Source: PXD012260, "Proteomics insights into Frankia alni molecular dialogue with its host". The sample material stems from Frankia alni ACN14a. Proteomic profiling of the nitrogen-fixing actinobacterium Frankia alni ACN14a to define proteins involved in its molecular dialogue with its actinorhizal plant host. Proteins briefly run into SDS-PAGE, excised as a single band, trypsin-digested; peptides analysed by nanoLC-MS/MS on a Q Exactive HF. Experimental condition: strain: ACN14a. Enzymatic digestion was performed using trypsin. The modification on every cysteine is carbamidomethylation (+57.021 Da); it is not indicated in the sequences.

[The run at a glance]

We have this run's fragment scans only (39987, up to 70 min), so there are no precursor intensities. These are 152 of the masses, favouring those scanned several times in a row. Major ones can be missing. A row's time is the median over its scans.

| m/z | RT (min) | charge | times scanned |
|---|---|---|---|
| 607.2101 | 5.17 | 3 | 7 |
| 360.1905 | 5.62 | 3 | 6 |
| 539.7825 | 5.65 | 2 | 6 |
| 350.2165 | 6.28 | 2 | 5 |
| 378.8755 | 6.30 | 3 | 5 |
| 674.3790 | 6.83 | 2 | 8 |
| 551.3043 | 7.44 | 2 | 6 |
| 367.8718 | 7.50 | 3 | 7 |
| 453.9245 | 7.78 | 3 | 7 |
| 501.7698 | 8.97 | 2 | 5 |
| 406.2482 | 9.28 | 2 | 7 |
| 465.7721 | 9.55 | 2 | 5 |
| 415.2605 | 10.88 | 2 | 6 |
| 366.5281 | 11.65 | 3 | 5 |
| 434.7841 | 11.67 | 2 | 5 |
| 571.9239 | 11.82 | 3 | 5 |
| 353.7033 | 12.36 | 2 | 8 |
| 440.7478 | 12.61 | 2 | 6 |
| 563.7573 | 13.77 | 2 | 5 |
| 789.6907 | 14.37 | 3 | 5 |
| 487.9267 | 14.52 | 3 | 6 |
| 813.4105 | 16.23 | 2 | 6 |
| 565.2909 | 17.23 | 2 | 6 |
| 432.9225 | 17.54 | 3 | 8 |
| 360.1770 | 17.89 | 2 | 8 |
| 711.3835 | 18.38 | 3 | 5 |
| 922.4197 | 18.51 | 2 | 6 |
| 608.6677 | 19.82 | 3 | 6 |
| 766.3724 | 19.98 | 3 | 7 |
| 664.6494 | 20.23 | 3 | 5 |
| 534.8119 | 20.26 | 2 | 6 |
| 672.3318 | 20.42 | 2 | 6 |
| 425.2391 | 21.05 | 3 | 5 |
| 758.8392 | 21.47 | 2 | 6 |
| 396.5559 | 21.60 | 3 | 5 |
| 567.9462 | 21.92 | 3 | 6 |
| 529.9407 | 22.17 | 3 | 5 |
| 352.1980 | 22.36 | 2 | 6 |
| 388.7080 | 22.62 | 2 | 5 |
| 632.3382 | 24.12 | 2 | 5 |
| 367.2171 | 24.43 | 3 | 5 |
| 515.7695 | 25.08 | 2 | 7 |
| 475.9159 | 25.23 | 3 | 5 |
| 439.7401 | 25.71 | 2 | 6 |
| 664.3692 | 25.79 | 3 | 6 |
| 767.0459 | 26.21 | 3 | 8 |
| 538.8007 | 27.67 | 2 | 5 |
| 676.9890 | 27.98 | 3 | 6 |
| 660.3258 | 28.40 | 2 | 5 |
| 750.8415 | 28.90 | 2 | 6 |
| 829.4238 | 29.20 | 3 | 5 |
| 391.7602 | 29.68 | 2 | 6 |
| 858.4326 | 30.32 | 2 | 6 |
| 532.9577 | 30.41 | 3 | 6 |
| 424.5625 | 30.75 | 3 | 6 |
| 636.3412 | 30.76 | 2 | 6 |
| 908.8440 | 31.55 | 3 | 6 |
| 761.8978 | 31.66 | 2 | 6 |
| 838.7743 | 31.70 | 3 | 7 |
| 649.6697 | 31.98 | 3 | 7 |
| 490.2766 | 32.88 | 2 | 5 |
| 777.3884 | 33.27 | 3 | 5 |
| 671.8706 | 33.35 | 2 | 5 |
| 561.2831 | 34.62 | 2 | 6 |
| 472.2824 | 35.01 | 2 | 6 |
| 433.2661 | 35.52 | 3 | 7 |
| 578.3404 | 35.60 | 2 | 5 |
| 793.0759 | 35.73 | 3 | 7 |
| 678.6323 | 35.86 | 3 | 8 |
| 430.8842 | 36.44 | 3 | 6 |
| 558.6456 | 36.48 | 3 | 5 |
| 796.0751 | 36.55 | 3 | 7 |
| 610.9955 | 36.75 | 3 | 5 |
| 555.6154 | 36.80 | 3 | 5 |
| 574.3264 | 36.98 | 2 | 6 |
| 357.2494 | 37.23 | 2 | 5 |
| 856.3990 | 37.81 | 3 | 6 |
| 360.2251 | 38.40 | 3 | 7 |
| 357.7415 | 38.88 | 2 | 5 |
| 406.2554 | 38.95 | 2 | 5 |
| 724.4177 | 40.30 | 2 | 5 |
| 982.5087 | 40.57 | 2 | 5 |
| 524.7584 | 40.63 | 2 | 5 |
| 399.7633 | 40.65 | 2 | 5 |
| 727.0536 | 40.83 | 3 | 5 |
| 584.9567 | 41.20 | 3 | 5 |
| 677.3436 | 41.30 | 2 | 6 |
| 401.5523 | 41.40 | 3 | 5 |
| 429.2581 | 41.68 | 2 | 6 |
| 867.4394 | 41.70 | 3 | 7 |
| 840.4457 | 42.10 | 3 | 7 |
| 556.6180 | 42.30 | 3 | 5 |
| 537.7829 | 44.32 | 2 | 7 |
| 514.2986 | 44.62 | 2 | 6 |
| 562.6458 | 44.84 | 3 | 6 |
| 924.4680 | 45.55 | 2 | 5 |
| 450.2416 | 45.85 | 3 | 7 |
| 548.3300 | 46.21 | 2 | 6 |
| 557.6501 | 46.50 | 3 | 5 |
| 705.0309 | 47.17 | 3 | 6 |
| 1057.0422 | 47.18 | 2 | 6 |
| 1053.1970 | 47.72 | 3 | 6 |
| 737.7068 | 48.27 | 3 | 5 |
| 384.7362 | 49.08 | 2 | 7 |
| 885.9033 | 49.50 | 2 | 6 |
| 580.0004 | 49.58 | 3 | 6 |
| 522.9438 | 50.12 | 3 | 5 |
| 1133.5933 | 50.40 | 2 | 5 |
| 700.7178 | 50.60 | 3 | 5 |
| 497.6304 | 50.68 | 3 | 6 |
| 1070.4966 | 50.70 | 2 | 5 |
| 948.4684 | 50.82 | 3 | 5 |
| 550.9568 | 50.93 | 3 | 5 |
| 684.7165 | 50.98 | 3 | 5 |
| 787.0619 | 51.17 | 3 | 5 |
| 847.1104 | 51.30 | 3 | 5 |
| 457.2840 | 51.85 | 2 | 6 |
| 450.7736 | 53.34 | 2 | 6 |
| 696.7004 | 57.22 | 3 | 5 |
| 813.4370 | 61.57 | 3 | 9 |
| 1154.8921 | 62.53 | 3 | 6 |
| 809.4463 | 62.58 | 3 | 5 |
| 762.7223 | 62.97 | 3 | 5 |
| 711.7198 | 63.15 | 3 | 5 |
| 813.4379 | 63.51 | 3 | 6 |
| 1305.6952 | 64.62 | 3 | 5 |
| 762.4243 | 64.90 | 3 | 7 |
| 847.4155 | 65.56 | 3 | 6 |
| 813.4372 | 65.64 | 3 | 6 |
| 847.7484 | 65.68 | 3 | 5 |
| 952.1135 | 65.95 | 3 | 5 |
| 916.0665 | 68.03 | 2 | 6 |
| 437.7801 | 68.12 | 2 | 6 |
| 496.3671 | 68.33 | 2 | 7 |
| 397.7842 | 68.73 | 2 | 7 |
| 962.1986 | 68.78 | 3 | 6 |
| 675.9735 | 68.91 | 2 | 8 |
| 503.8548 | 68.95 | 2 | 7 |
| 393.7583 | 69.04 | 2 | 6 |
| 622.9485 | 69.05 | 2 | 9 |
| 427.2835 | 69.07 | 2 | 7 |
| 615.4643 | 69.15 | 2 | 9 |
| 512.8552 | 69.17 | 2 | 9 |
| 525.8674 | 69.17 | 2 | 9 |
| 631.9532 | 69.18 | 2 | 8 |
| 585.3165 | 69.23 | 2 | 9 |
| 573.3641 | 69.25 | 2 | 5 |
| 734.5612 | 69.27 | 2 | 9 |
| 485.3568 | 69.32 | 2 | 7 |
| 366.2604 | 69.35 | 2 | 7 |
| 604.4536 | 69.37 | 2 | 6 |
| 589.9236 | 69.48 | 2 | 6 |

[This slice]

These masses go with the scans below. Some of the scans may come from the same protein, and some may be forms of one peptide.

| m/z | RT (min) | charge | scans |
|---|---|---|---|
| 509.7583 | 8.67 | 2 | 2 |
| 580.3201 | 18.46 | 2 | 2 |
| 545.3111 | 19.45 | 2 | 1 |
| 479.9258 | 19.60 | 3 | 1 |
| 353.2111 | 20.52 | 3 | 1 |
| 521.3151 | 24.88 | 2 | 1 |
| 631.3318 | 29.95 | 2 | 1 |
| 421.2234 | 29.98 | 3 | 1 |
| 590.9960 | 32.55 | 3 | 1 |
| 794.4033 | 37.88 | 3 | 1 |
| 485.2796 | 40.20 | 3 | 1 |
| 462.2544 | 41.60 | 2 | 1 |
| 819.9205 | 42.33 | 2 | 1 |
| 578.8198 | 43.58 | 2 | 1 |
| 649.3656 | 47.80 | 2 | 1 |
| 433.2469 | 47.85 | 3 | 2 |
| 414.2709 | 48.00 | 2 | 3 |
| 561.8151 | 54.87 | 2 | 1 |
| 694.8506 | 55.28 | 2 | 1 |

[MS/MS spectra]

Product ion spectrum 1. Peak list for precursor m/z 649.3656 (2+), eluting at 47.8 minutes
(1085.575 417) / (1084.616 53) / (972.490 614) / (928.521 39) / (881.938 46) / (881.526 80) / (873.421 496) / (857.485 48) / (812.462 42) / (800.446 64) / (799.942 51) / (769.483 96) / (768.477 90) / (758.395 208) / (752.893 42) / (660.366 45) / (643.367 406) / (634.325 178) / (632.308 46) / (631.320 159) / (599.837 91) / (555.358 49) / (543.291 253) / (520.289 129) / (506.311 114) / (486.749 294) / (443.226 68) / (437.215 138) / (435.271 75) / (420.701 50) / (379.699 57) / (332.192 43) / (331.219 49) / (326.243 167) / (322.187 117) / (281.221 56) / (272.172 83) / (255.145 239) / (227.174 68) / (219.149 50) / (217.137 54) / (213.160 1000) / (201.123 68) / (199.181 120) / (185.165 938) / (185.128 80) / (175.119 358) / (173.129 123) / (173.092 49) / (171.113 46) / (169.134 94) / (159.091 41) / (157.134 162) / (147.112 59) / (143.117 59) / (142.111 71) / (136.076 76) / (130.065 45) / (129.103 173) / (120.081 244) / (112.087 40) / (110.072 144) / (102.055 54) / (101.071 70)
Interpreted peaks:
imm H: 110.072
imm R-17: 112.087
imm F: 120.081
AL-28 internal: 157.134
y1: 175.119
AL internal: 185.128
a2: 185.165
LI-28 internal: 199.181
b2: 213.160
LI internal: 227.174
y2: 322.187
b3: 326.243
y6(2+): 379.699
y3: 435.271
y7(2+): 437.215
y8(2+): 486.749
y4: 506.311
y9(2+): 543.291
y10(2+): 599.837
y5: 643.367
y6: 758.395
y7: 873.421
y8: 972.490
y9: 1085.575
ID: VLIVDDHALFR
Confidence: 0.99
Not ruled out: none in contention
From: Uncharacterized protein (FRAAL1304, Q0RR57)

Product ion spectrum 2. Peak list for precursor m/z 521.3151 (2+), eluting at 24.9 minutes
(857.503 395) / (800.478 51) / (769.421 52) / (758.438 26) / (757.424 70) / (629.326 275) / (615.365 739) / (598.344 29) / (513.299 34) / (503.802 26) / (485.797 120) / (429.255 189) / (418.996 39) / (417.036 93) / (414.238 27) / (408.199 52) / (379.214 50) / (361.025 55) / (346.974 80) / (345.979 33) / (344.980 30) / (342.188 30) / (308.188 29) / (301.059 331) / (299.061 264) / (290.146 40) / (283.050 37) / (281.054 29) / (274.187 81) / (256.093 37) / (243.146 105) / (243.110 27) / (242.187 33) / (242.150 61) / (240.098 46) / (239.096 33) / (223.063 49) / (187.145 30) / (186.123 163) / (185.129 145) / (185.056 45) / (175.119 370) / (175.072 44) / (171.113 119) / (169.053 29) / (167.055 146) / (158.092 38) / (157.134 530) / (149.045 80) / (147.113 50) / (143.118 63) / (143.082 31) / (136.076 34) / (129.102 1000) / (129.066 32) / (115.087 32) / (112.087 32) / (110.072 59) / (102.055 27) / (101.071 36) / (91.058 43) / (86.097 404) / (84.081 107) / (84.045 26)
Interpreted peaks:
imm K-17: 84.081
imm L/I: 86.097
imm R-17: 112.087
LG-28 internal: 143.118
a2: 157.134
y1-17: 158.092
LG internal: 171.113
y1: 175.119
b2: 185.129
GK internal: 186.123
b3: 242.150
GGK internal: 243.146
y2: 274.187
y5(2+): 308.188
y8(2+): 429.255
y9(2+): 485.797
y5-17: 598.344
y5: 615.365
y7: 800.478
y8: 857.503
ID: ALGGKPMLVR
Confidence: 0.99
Not ruled out: none in contention
From: 2-C-methyl-D-erythritol 4-phosphate cytidylyltransferase (ispD, Q0RBN7)

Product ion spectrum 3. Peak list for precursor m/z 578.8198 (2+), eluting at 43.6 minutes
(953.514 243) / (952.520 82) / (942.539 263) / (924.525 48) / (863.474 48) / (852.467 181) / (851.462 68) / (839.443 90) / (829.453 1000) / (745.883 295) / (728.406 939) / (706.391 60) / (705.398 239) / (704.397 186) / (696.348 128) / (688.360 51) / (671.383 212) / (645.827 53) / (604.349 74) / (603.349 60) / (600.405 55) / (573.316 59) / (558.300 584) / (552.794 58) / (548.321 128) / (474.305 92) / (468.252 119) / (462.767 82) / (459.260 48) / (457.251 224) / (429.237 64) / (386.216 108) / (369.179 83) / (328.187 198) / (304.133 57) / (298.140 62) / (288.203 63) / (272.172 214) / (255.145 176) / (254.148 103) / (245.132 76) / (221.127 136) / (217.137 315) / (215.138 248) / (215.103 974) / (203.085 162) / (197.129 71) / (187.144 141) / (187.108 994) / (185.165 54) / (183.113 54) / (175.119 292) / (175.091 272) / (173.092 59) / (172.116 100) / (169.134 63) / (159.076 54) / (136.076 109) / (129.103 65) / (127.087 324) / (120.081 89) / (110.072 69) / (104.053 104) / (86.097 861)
Interpreted peaks:
imm L/I: 86.097
TG internal: 159.076
TA internal: 173.092
y1: 175.119
a2: 187.108
LT-28 internal: 187.144
LT-18 internal: 197.129
b2: 215.103
LT internal: 215.138
y2-17: 255.145
y2: 272.172
b3: 328.187
y3: 386.216
b4: 429.237
y4: 457.251
y9-18(2+): 462.767
y5: 558.300
y6: 671.383
y7: 728.406
y8: 829.453
y9-18: 924.525
y9: 942.539
ID: DVLTGLTANPR
Confidence: 0.99
Not ruled out: none in contention
From: Histidine N-alpha-methyltransferase (egtD, Q0RAS4)
Probably co-isolated: AMTFTESVIR [z=2] - b2 203.085, y2 288.203, b3 304.133, y4 474.305, y5 603.349, y6 704.397, y7 851.462

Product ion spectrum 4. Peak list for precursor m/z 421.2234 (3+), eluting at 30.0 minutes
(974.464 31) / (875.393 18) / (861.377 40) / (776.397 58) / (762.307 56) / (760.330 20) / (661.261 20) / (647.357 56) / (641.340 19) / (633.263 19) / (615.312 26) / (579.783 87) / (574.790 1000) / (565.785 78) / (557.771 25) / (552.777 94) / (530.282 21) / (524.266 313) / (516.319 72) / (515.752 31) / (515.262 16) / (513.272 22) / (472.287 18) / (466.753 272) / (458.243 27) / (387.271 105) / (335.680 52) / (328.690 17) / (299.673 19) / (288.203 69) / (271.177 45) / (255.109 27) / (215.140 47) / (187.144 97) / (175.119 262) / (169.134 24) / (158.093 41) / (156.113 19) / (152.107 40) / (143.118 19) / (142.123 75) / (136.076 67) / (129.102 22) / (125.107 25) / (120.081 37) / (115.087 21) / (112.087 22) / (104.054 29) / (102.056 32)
Interpreted peaks:
imm E: 102.056
imm M: 104.054
imm R-17: 112.087
y1-17: 158.093
y1: 175.119
a2: 187.144
b2: 215.140
y2-17: 271.177
y2: 288.203
y3: 387.271
y7-17(2+): 458.243
y7(2+): 466.753
y8-18(2+): 515.262
y8-17(2+): 515.752
y4: 516.319
y8(2+): 524.266
y9-18(2+): 565.785
y9(2+): 574.790
b5: 615.312
y5: 647.357
y6: 776.397
b7: 875.393
b8: 974.464
ID: LTDREMEVLR
Confidence: 0.99
Not ruled out: none in contention
From: Uncharacterized protein (FRAAL1304, Q0RR57)

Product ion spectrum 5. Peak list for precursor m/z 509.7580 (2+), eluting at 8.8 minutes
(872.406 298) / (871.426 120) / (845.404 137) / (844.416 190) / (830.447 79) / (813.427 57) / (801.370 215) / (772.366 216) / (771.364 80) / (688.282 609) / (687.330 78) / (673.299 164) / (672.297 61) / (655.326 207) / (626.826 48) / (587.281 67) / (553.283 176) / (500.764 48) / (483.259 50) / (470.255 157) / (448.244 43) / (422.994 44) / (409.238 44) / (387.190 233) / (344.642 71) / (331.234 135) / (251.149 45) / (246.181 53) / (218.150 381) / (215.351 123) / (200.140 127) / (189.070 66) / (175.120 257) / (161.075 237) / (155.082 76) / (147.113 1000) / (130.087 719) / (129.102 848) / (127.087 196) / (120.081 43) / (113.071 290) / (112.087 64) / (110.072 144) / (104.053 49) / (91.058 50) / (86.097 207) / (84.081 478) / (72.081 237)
Interpreted peaks:
imm K-17: 84.081
imm L/I: 86.097
imm M: 104.053
imm R-17: 112.087
y1-18: 129.102
y1-17: 130.087
y1: 147.113
a2: 161.075
b2: 189.070
y2-18: 200.140
y2: 218.150
y3: 331.234
b6(2+): 344.642
b6: 688.282
b7: 801.370
y7-17: 813.427
y7: 830.447
a8: 844.416
b8: 872.406
ID: GMNNRDIAK
Confidence: 0.98
Not ruled out: none in contention
From: Uncharacterized protein (FRAAL1304, Q0RR57)

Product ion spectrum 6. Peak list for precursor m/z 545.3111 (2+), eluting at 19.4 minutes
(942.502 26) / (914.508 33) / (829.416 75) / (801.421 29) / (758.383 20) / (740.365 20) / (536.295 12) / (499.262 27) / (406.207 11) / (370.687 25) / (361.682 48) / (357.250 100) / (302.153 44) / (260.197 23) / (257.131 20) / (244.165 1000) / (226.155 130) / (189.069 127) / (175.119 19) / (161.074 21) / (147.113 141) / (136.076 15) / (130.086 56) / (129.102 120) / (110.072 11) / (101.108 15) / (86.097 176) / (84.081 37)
Interpreted peaks:
imm K-17: 84.081
imm L/I: 86.097
imm K: 101.108
y1-18: 129.102
y1-17: 130.086
y1: 147.113
y2: 260.197
b8-18(2+): 370.687
b9-18(2+): 406.207
b5: 499.262
p-17(2+): 536.295
b8-18: 740.365
b8: 758.383
a9: 801.421
b9: 829.416
a10: 914.508
b10: 942.502
ID: RGGIDATSAIK picked at isotope +1
Confidence: 0.85
Not ruled out: something unlisted (prob. 0.15)
From: Uncharacterized protein (FRAAL1304, Q0RR57)

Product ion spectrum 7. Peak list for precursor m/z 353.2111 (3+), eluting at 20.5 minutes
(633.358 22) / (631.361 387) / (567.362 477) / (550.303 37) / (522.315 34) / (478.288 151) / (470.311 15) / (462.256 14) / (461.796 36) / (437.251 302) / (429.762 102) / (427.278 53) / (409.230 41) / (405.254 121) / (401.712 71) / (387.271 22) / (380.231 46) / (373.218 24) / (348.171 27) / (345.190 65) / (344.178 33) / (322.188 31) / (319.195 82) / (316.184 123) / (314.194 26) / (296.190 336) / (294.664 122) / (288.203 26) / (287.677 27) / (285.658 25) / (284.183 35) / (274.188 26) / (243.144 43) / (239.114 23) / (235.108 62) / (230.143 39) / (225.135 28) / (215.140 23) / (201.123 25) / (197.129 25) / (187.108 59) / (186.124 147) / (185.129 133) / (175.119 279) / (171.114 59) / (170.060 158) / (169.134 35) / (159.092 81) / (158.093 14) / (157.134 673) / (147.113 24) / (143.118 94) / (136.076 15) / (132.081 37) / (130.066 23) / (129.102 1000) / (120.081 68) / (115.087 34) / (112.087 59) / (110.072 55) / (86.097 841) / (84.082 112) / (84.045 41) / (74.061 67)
Relative to scan 2, this peptide measures about 16.00 Da heavier. Recurring here: that scan's b2, y1 and y2. Moved by the same mass, divided by the ion's charge: that scan's y5 to 631.361, y5(2+) to 316.184, y8(2+) to 437.251.
Interpreted peaks:
imm K-17: 84.082
imm L/I: 86.097
imm R-17: 112.087
a2: 157.134
y1-17: 158.093
y1: 175.119
b2: 185.129
GGK internal: 243.144
y2: 274.188
y5-64(2+): 284.183
y5(2+): 316.184
y6(2+): 380.231
y3: 387.271
y8-64(2+): 405.254
y8(2+): 437.251
y4-64: 470.311
y5-64: 567.362
y5: 631.361
ID: ALGGKPM(+15.99)LVR
Confidence: 0.99
Not ruled out: none in contention
From: 2-C-methyl-D-erythritol 4-phosphate cytidylyltransferase (ispD, Q0RBN7)

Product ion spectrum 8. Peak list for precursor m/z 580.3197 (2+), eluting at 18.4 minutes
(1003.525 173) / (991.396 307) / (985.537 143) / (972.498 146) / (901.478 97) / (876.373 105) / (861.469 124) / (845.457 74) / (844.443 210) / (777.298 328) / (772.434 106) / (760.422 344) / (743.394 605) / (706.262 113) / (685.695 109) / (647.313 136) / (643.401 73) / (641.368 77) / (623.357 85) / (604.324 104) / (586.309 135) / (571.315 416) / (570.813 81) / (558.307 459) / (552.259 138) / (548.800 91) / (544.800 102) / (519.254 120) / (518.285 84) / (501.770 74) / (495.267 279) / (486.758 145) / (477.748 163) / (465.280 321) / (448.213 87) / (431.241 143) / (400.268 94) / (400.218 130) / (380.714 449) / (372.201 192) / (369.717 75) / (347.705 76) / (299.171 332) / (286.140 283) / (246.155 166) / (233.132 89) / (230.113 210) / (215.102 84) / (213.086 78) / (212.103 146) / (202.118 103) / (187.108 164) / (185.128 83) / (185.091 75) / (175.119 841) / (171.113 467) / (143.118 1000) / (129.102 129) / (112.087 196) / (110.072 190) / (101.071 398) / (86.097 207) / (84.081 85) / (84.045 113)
Interpreted peaks:
imm Q-17: 84.045
imm Q: 101.071
imm R-17: 112.087
a2: 143.118
b2: 171.113
y1: 175.119
QT-28 internal: 202.118
QT-18 internal: 212.103
QT internal: 230.113
b3: 299.171
y6-17(2+): 372.201
y6(2+): 380.714
b4: 400.218
y7(2+): 431.241
y8-17(2+): 486.758
y8(2+): 495.267
y4-17: 518.285
y9(2+): 544.800
p-18(2+): 571.315
PQGFR internal: 586.309
y6-17: 743.394
y6: 760.422
y7-17: 844.443
y7: 861.469
y8-17: 972.498
ID: AVQTPQGFRR
Confidence: 0.99
Not ruled out: none in contention
From: 2-C-methyl-D-erythritol 4-phosphate cytidylyltransferase (ispD, Q0RBN7)

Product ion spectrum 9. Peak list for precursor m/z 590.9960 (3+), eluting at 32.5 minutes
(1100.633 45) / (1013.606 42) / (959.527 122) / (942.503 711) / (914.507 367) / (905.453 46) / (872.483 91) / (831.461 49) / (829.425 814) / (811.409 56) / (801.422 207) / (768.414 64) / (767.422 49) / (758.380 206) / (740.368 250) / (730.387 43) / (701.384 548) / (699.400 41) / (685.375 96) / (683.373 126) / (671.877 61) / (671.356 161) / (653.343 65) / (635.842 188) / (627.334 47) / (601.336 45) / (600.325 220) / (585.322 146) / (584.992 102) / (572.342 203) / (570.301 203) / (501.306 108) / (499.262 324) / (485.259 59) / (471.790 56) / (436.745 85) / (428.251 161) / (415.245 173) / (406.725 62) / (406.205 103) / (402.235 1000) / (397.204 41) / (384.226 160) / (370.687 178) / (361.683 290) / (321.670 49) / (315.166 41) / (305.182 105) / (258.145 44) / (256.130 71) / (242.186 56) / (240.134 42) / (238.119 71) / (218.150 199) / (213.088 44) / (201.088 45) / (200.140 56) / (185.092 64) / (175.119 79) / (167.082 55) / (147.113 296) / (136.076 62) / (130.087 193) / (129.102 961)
Interpreted peaks:
y1-18: 129.102
y1-17: 130.087
y1: 147.113
PS-18 internal: 167.082
PS internal: 185.092
y2-18: 200.140
EA internal: 201.088
y2: 218.150
PSA-18 internal: 238.119
KE-18 internal: 240.134
IK internal: 242.186
PSA internal: 256.130
KE internal: 258.145
y3: 305.182
b8-18(2+): 370.687
y4-18: 384.226
y4: 402.235
b9-18(2+): 406.205
y8-17(2+): 406.725
y8(2+): 415.245
KEAV internal: 428.251
y9(2+): 471.790
b5: 499.262
y5: 501.306
b6: 570.301
y6: 572.342
p-18(3+): 584.992
p-17(3+): 585.322
b12(2+): 600.325
b13-17(2+): 627.334
b13(2+): 635.842
b7-18: 653.343
y7-18: 683.373
b14(2+): 685.375
y7: 701.384
a8: 730.387
b8-18: 740.368
b8: 758.380
b16-18(2+): 768.414
a9: 801.422
b9-18: 811.409
b9: 829.425
a10: 914.507
b10: 942.503
y10: 1013.606
y11: 1100.633
ID: RGGIDATSAIKEAVPSAK
Confidence: 0.99
Not ruled out: none in contention
From: Uncharacterized protein (FRAAL1304, Q0RR57)

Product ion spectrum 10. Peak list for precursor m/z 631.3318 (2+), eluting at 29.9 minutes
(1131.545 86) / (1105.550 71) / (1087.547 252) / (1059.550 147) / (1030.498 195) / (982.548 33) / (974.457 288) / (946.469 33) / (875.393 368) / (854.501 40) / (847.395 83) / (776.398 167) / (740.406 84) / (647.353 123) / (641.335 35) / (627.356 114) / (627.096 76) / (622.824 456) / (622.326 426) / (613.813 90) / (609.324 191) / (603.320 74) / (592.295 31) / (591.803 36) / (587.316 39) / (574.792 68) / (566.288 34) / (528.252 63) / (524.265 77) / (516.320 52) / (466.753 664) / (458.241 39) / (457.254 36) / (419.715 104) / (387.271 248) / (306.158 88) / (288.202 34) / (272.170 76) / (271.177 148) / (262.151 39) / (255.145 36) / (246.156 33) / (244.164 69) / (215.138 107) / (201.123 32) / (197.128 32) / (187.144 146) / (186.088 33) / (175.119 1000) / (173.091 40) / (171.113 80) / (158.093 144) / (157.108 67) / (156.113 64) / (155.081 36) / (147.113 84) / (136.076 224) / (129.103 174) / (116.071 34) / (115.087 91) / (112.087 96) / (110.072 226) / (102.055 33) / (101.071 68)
The same neutral mass as scan 4, in a different charge state and at about the same time. Recurring here: that scan's y2, y3, y4, y5, y6, y7(2+), y8(2+) and y9(2+).
Interpreted peaks:
imm E: 102.055
imm R-17: 112.087
y1-18: 157.108
y1-17: 158.093
y1: 175.119
a2: 187.144
b2-18: 197.128
b2: 215.138
y2-17: 271.177
y2: 288.202
y3: 387.271
y7-17(2+): 458.241
y7(2+): 466.753
y4: 516.320
y8(2+): 524.265
y9(2+): 574.792
p-18(2+): 622.326
p-17(2+): 622.824
y5: 647.353
y6: 776.398
a7: 847.395
b7: 875.393
a8: 946.469
b8: 974.457
y8-17: 1030.498
a9: 1059.550
b9: 1087.547
y9-17: 1131.545
ID: LTDREMEVLR
Confidence: 0.99
Not ruled out: none in contention
From: Uncharacterized protein (FRAAL1304, Q0RR57)

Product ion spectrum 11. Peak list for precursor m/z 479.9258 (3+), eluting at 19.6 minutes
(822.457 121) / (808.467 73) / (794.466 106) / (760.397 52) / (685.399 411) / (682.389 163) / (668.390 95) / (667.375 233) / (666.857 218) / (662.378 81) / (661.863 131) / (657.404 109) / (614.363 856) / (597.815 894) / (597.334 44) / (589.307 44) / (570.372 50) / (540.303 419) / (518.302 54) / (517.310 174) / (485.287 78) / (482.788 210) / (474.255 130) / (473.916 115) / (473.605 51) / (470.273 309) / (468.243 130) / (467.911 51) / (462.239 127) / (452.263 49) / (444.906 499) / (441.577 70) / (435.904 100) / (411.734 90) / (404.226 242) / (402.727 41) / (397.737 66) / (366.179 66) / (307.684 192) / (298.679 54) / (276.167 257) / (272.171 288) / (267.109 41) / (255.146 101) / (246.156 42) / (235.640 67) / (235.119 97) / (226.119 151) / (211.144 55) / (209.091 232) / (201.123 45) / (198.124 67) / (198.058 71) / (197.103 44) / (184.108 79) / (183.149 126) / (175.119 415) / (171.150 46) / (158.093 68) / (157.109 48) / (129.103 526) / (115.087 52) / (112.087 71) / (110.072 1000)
Interpreted peaks:
imm R-17: 112.087
y1-18: 157.109
y1-17: 158.093
y1: 175.119
b2-17: 226.119
y4(2+): 235.640
y2-17: 255.146
y2: 272.171
y11(3+): 441.577
y4-18: 452.263
y4: 470.273
p-17(3+): 473.916
p-17(3+) iso1: 474.255
y8(2+): 482.788
y9(2+): 540.303
y10-17(2+): 589.307
y10(2+): 597.815
y11(2+): 661.863
y7: 808.467
ID: NKDDRPQLPTPR picked at isotope +1
Confidence: 0.99
Not ruled out: none in contention
From: Uncharacterized protein (FRAAL1304, Q0RR57)

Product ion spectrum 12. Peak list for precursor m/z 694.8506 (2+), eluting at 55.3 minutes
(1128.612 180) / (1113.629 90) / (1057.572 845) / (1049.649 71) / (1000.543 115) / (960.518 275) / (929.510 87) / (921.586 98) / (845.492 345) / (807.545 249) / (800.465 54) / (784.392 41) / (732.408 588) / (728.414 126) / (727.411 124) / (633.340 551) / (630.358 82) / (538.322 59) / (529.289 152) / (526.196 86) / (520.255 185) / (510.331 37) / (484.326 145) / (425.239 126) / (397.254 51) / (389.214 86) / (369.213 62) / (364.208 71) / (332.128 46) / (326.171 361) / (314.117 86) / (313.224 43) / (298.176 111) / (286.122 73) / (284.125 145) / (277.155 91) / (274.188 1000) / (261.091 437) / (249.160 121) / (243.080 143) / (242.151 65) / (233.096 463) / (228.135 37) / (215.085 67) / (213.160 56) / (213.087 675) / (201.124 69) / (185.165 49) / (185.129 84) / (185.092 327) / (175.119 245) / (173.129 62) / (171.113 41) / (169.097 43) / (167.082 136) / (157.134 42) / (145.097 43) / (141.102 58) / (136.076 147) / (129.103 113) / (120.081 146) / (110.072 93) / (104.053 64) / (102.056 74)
Interpreted peaks:
a1: 102.056
imm M: 104.053
AP-28 internal: 141.102
AP internal: 169.097
y1: 175.119
PD-28 internal: 185.092
IV-28 internal: 185.165
PD internal: 213.087
IV internal: 213.160
a2: 233.096
b2-18: 243.080
b2: 261.091
y2: 274.188
APD internal: 284.125
b3-18: 314.117
PDI internal: 326.171
b3: 332.128
y3: 389.214
PDIV internal: 425.239
y4: 520.255
b5-18: 526.196
y9(2+): 529.289
PDIVL internal: 538.322
y5: 633.340
y6: 732.408
y7: 845.492
y8: 960.518
y9: 1057.572
y10: 1128.612
ID: EMAPDIVLMDVR
Confidence: 0.99
Not ruled out: none in contention
From: Uncharacterized protein (FRAAL1304, Q0RR57)

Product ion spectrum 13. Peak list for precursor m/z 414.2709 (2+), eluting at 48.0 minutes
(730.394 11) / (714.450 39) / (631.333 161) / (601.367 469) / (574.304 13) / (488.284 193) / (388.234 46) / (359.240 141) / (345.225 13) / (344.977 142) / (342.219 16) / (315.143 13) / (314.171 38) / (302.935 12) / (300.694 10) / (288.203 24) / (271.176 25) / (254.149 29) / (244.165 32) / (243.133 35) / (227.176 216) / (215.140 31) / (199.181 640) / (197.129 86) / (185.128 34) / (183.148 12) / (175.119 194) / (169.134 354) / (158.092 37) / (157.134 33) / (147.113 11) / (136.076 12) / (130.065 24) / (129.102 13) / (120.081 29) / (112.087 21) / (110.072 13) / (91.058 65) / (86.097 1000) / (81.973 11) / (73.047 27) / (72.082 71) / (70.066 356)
Interpreted peaks:
imm L/I: 86.097
imm R-17: 112.087
AL-28 internal: 157.134
y1-17: 158.092
y1: 175.119
AL internal: 185.128
a2: 199.181
LE-28 internal: 215.140
b2: 227.176
LE internal: 243.133
y2-17: 271.176
y2: 288.203
LEA internal: 314.171
y3: 359.240
y4: 488.284
y5: 601.367
y6: 714.450
ID: LLLEALR
Confidence: 0.99
Not ruled out: none in contention
From: Histidine N-alpha-methyltransferase (egtD, Q0RAS4)

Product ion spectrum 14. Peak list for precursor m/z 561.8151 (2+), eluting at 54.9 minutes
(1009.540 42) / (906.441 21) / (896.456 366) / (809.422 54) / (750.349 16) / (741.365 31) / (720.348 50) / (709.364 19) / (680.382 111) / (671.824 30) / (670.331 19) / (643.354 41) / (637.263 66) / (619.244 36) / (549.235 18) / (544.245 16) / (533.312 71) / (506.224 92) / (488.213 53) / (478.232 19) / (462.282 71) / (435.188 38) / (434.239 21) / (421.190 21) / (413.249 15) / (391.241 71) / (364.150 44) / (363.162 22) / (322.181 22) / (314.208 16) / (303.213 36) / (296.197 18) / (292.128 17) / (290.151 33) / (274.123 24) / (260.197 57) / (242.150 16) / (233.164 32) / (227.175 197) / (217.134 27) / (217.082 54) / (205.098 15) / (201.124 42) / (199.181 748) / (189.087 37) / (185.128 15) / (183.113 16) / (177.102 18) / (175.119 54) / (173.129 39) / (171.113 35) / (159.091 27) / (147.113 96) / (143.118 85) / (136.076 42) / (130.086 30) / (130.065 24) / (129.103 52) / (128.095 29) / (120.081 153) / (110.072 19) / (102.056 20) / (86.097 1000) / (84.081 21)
Interpreted peaks:
imm K-17: 84.081
imm L/I: 86.097
imm E: 102.056
imm F: 120.081
y1-18: 129.103
y1-17: 130.086
y1: 147.113
LS-28 internal: 173.129
LS-18 internal: 183.113
SE-28 internal: 189.087
a2: 199.181
LS internal: 201.124
SE internal: 217.082
b2: 227.175
y2: 260.197
AAM internal: 274.123
FAA internal: 290.151
b3-18: 296.197
b3: 314.208
SEF internal: 364.150
y3: 391.241
FAAM internal: 421.190
SEFA internal: 435.188
y5: 533.312
y6: 680.382
y7: 809.422
y8: 896.456
y9: 1009.540
ID: LLSEFAAMIK
Confidence: 0.99
Not ruled out: none in contention
From: Uncharacterized protein (FRAAL1304, Q0RR57)

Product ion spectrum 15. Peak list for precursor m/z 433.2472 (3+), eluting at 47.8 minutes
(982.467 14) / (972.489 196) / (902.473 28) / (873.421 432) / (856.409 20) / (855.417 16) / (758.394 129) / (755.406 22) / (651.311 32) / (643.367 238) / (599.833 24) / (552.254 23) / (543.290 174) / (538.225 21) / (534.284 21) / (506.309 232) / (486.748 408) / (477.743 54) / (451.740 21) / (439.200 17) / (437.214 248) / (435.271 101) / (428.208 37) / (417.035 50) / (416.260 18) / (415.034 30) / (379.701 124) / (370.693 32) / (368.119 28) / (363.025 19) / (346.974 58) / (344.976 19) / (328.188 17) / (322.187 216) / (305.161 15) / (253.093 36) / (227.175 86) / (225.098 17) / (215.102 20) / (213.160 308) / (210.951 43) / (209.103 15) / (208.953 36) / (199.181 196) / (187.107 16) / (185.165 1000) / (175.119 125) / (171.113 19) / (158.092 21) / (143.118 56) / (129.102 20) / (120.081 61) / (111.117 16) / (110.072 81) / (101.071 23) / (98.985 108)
The same neutral mass as scan 1, at another charge and at about the same time. Recurring here: scan 1's y6, y6(2+), y7, y7(2+), y8, y8(2+), y9(2+) and y10(2+).
Interpreted peaks:
imm H: 110.072
imm F: 120.081
y1-17: 158.092
y1: 175.119
a2: 185.165
VD-28 internal: 187.107
LI-28 internal: 199.181
HA internal: 209.103
b2: 213.160
VD internal: 215.102
DH-28 internal: 225.098
LI internal: 227.175
DH internal: 253.093
y2-17: 305.161
y2: 322.187
IVD internal: 328.188
DDH internal: 368.119
y6-18(2+): 370.693
y6(2+): 379.701
y7-18(2+): 428.208
y3: 435.271
y7(2+): 437.214
y8-18(2+): 477.743
y8(2+): 486.748
y4: 506.309
y9-18(2+): 534.284
y9(2+): 543.290
y10(2+): 599.833
y5: 643.367
y6: 758.394
y7-18: 855.417
y7: 873.421
y8: 972.489
ID: VLIVDDHALFR
Confidence: 0.99
Not ruled out: none in contention
From: Uncharacterized protein (FRAAL1304, Q0RR57)

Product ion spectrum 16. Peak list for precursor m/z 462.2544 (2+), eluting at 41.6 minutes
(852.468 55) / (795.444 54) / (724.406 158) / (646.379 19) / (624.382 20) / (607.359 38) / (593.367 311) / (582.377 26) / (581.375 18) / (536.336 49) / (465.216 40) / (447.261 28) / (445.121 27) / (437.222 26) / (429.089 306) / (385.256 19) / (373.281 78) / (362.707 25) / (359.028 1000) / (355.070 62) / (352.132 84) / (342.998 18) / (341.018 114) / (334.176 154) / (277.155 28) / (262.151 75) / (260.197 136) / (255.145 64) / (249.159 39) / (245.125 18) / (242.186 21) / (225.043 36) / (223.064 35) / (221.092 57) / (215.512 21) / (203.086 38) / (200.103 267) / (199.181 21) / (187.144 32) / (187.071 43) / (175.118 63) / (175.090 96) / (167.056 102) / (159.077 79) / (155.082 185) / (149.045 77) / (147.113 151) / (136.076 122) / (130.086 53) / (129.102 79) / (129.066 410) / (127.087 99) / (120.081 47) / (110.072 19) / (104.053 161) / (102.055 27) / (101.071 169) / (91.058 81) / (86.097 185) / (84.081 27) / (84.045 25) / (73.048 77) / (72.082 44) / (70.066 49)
Interpreted peaks:
imm K-17: 84.081
imm L/I: 86.097
a2: 101.071
imm M: 104.053
b2: 129.066
y1-18: 129.102
y1-17: 130.086
imm Y: 136.076
y1: 147.113
b3: 200.103
y2-18: 242.186
y2: 260.197
GYL internal: 334.176
MGY internal: 352.132
y6(2+): 362.707
y3: 373.281
GYLL internal: 447.261
MGYL internal: 465.216
y5: 593.367
y6: 724.406
y7: 795.444
y8: 852.468
ID: AGAMGYLLK
Confidence: 0.99
Not ruled out: none in contention
From: Uncharacterized protein (FRAAL1304, Q0RR57)

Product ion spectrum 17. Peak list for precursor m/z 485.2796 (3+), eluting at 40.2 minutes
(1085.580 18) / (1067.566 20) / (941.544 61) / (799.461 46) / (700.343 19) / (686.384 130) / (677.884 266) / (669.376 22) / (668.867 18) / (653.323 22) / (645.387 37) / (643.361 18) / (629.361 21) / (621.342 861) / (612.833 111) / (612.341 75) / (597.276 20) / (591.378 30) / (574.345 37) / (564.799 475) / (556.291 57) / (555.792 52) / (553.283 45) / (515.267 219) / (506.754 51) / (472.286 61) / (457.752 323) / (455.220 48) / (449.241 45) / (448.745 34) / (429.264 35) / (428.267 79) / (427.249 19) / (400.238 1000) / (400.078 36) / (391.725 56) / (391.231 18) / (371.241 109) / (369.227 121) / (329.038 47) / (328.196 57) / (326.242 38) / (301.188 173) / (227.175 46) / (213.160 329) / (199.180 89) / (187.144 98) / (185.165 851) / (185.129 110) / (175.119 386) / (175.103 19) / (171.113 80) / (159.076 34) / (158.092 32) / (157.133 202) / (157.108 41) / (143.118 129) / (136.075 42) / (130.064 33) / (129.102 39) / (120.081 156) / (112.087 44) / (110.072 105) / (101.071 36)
Against scan 15, the neutral mass is about 156.10 Da heavier. Shared peaks include that scan's b2 and y1. Shifted by that mass, divided by the ion's charge: that scan's y3 to 591.378 (y4 here), y6(2+) to 457.752 (y7(2+) here), y7(2+) to 515.267 (y8(2+) here), y8(2+) to 564.799 (y9(2+) here), y9(2+) to 621.342 (y10(2+) here).
Interpreted peaks:
imm H: 110.072
imm R-17: 112.087
imm F: 120.081
y1-18: 157.108
AL-28 internal: 157.133
y1-17: 158.092
y1: 175.119
AL internal: 185.129
a2: 185.165
LI-28 internal: 199.180
b2: 213.160
LI internal: 227.175
b3: 326.242
y6-17(2+): 391.725
y6(2+): 400.238
y7-18(2+): 448.745
y7-17(2+): 449.241
y7(2+): 457.752
y8-17(2+): 506.754
y8(2+): 515.267
y9-18(2+): 555.792
y9-17(2+): 556.291
y9(2+): 564.799
y4-17: 574.345
y4: 591.378
y10-18(2+): 612.341
y10-17(2+): 612.833
y10(2+): 621.342
y5-17: 645.387
y11-17(2+): 669.376
y11(2+): 677.884
ID: VLIVDDHALFRR
Confidence: 0.99
Not ruled out: none in contention
From: Uncharacterized protein (FRAAL1304, Q0RR57)

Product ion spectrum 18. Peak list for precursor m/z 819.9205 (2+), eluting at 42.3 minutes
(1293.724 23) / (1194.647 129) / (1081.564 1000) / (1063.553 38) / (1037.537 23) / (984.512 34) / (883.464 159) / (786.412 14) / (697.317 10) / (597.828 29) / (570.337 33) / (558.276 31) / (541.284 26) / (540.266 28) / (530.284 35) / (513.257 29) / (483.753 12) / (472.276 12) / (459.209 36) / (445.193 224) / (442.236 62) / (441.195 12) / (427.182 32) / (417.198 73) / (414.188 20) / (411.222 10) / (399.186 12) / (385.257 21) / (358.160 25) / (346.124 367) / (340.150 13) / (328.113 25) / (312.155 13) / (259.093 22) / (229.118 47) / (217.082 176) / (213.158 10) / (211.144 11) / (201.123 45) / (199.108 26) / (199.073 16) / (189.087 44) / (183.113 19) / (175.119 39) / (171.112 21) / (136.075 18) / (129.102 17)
Interpreted peaks:
PT-28 internal: 171.112
y1: 175.119
a2: 189.087
b2-18: 199.073
PT internal: 199.108
EV-28 internal: 201.123
LP internal: 211.144
VL internal: 213.158
b2: 217.082
EV internal: 229.118
EE internal: 259.093
b3-18: 328.113
EEV-18 internal: 340.150
b3: 346.124
EEV internal: 358.160
y3: 385.257
a4: 417.198
b4-18: 427.182
y8(2+): 442.236
b4: 445.193
y9-18(2+): 483.753
a5: 530.284
b5-18: 540.266
y10(2+): 541.284
b5: 558.276
y5: 570.337
y11(2+): 597.828
y7: 786.412
y8: 883.464
y9: 984.512
y10-18: 1063.553
y10: 1081.564
y11: 1194.647
y12: 1293.724
ID: SEEVLPTPSEANPIR
Confidence: 0.99
Not ruled out: none in contention
From: Uncharacterized protein (FRAAL1304, Q0RR57)

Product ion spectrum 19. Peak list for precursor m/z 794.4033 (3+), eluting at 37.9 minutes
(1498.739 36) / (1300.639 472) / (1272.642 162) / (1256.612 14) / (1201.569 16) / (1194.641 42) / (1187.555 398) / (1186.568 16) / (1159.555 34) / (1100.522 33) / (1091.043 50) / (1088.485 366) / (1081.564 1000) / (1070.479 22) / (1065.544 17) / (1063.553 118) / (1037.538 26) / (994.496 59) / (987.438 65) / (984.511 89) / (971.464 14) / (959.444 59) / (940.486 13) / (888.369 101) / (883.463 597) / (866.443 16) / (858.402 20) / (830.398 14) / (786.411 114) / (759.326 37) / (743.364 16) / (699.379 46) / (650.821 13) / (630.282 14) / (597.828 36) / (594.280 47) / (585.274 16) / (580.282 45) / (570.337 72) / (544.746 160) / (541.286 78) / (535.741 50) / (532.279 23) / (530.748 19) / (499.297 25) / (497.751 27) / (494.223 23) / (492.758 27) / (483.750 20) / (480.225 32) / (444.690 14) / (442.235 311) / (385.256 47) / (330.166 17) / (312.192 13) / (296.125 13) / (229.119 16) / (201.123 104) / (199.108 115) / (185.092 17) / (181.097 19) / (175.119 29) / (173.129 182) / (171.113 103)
Against scan 18, the neutral mass is about 742.36 Da heavier. Recurring here: that scan's y7, y8, y8(2+), y9, y10, y10(2+), y11 and y11(2+). Moved by the same mass: scan 18's b2 to 959.444 (b8 here), b3 to 1088.485 (b9 here), b4 to 1187.555 (b10 here), b5 to 1300.639 (b11 here).
Interpreted peaks:
PT-28 internal: 171.113
a2: 173.129
y1: 175.119
PT-18 internal: 181.097
PS internal: 185.092
PT internal: 199.108
b2: 201.123
VE internal: 229.119
LPT internal: 312.192
b3: 330.166
y3: 385.256
y8(2+): 442.235
b8(2+): 480.225
y9-18(2+): 483.750
y9(2+): 492.758
y4: 499.297
y10-18(2+): 532.279
b9-18(2+): 535.741
y10(2+): 541.286
b9(2+): 544.746
y5: 570.337
b10-18(2+): 585.274
b10(2+): 594.280
y11(2+): 597.828
b11(2+): 650.821
y6: 699.379
b6: 743.364
y7: 786.411
b7: 830.398
y8-17: 866.443
y8: 883.463
b8: 959.444
y9: 984.511
y10-18: 1063.553
b9-18: 1070.479
y10: 1081.564
b9: 1088.485
y19(2+): 1091.043
a10: 1159.555
b10: 1187.555
y11: 1194.641
a11: 1272.642
b11: 1300.639
b13: 1498.739
ID: TVEEQRSEEVLPTPSEANPIR
Confidence: 0.99
Not ruled out: none in contention
From: Uncharacterized protein (FRAAL1304, Q0RR57)

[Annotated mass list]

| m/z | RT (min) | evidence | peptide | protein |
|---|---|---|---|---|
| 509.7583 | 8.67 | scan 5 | GMNNRDIAK | Uncharacterized protein (Q0RR57) |
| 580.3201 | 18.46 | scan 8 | AVQTPQGFRR | ispD |
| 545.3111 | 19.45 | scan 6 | RGGIDATSAIK picked at isotope +1 | Uncharacterized protein (Q0RR57) |
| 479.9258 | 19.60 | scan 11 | NKDDRPQLPTPR picked at isotope +1 | Uncharacterized protein (Q0RR57) |
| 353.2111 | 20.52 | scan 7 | ALGGKPM(+15.99)LVR | ispD |
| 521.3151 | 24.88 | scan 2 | ALGGKPMLVR | ispD |
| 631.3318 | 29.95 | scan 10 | LTDREMEVLR | Uncharacterized protein (Q0RR57) |
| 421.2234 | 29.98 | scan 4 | LTDREMEVLR | Uncharacterized protein (Q0RR57) |
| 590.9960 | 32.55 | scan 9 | RGGIDATSAIKEAVPSAK | Uncharacterized protein (Q0RR57) |
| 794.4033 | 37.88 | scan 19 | TVEEQRSEEVLPTPSEANPIR | Uncharacterized protein (Q0RR57) |
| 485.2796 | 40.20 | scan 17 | VLIVDDHALFRR | Uncharacterized protein (Q0RR57) |
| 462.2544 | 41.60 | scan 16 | AGAMGYLLK | Uncharacterized protein (Q0RR57) |
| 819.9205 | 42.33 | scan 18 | SEEVLPTPSEANPIR | Uncharacterized protein (Q0RR57) |
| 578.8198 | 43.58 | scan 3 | DVLTGLTANPR | egtD |
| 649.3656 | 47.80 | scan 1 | VLIVDDHALFR | Uncharacterized protein (Q0RR57) |
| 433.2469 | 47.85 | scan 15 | VLIVDDHALFR | Uncharacterized protein (Q0RR57) |
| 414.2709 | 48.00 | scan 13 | LLLEALR | egtD |
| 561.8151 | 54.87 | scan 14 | LLSEFAAMIK | Uncharacterized protein (Q0RR57) |
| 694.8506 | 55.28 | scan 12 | EMAPDIVLMDVR | Uncharacterized protein (Q0RR57) |

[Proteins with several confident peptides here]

- Scans 1, 4, 5, 6, 9, 10, 11, 12, 14, 15, 16, 17, 18 and 19: 12 peptides of Uncharacterized protein (FRAAL1304, Q0RR57). These scans cover residues 2-34, 64-75, 79-96, 115-123, 152-183 and 188-196 of its 237 residues.
- Scans 2, 7 and 8: 2 peptides of 2-C-methyl-D-erythritol 4-phosphate cytidylyltransferase (ispD, Q0RBN7). These scans cover residues 20-29 and 149-158 of its 247 residues.
- Scans 3 and 13: 2 peptides of Histidine N-alpha-methyltransferase (egtD, Q0RAS4). These scans cover residues 84-94 and 158-164 of its 393 residues.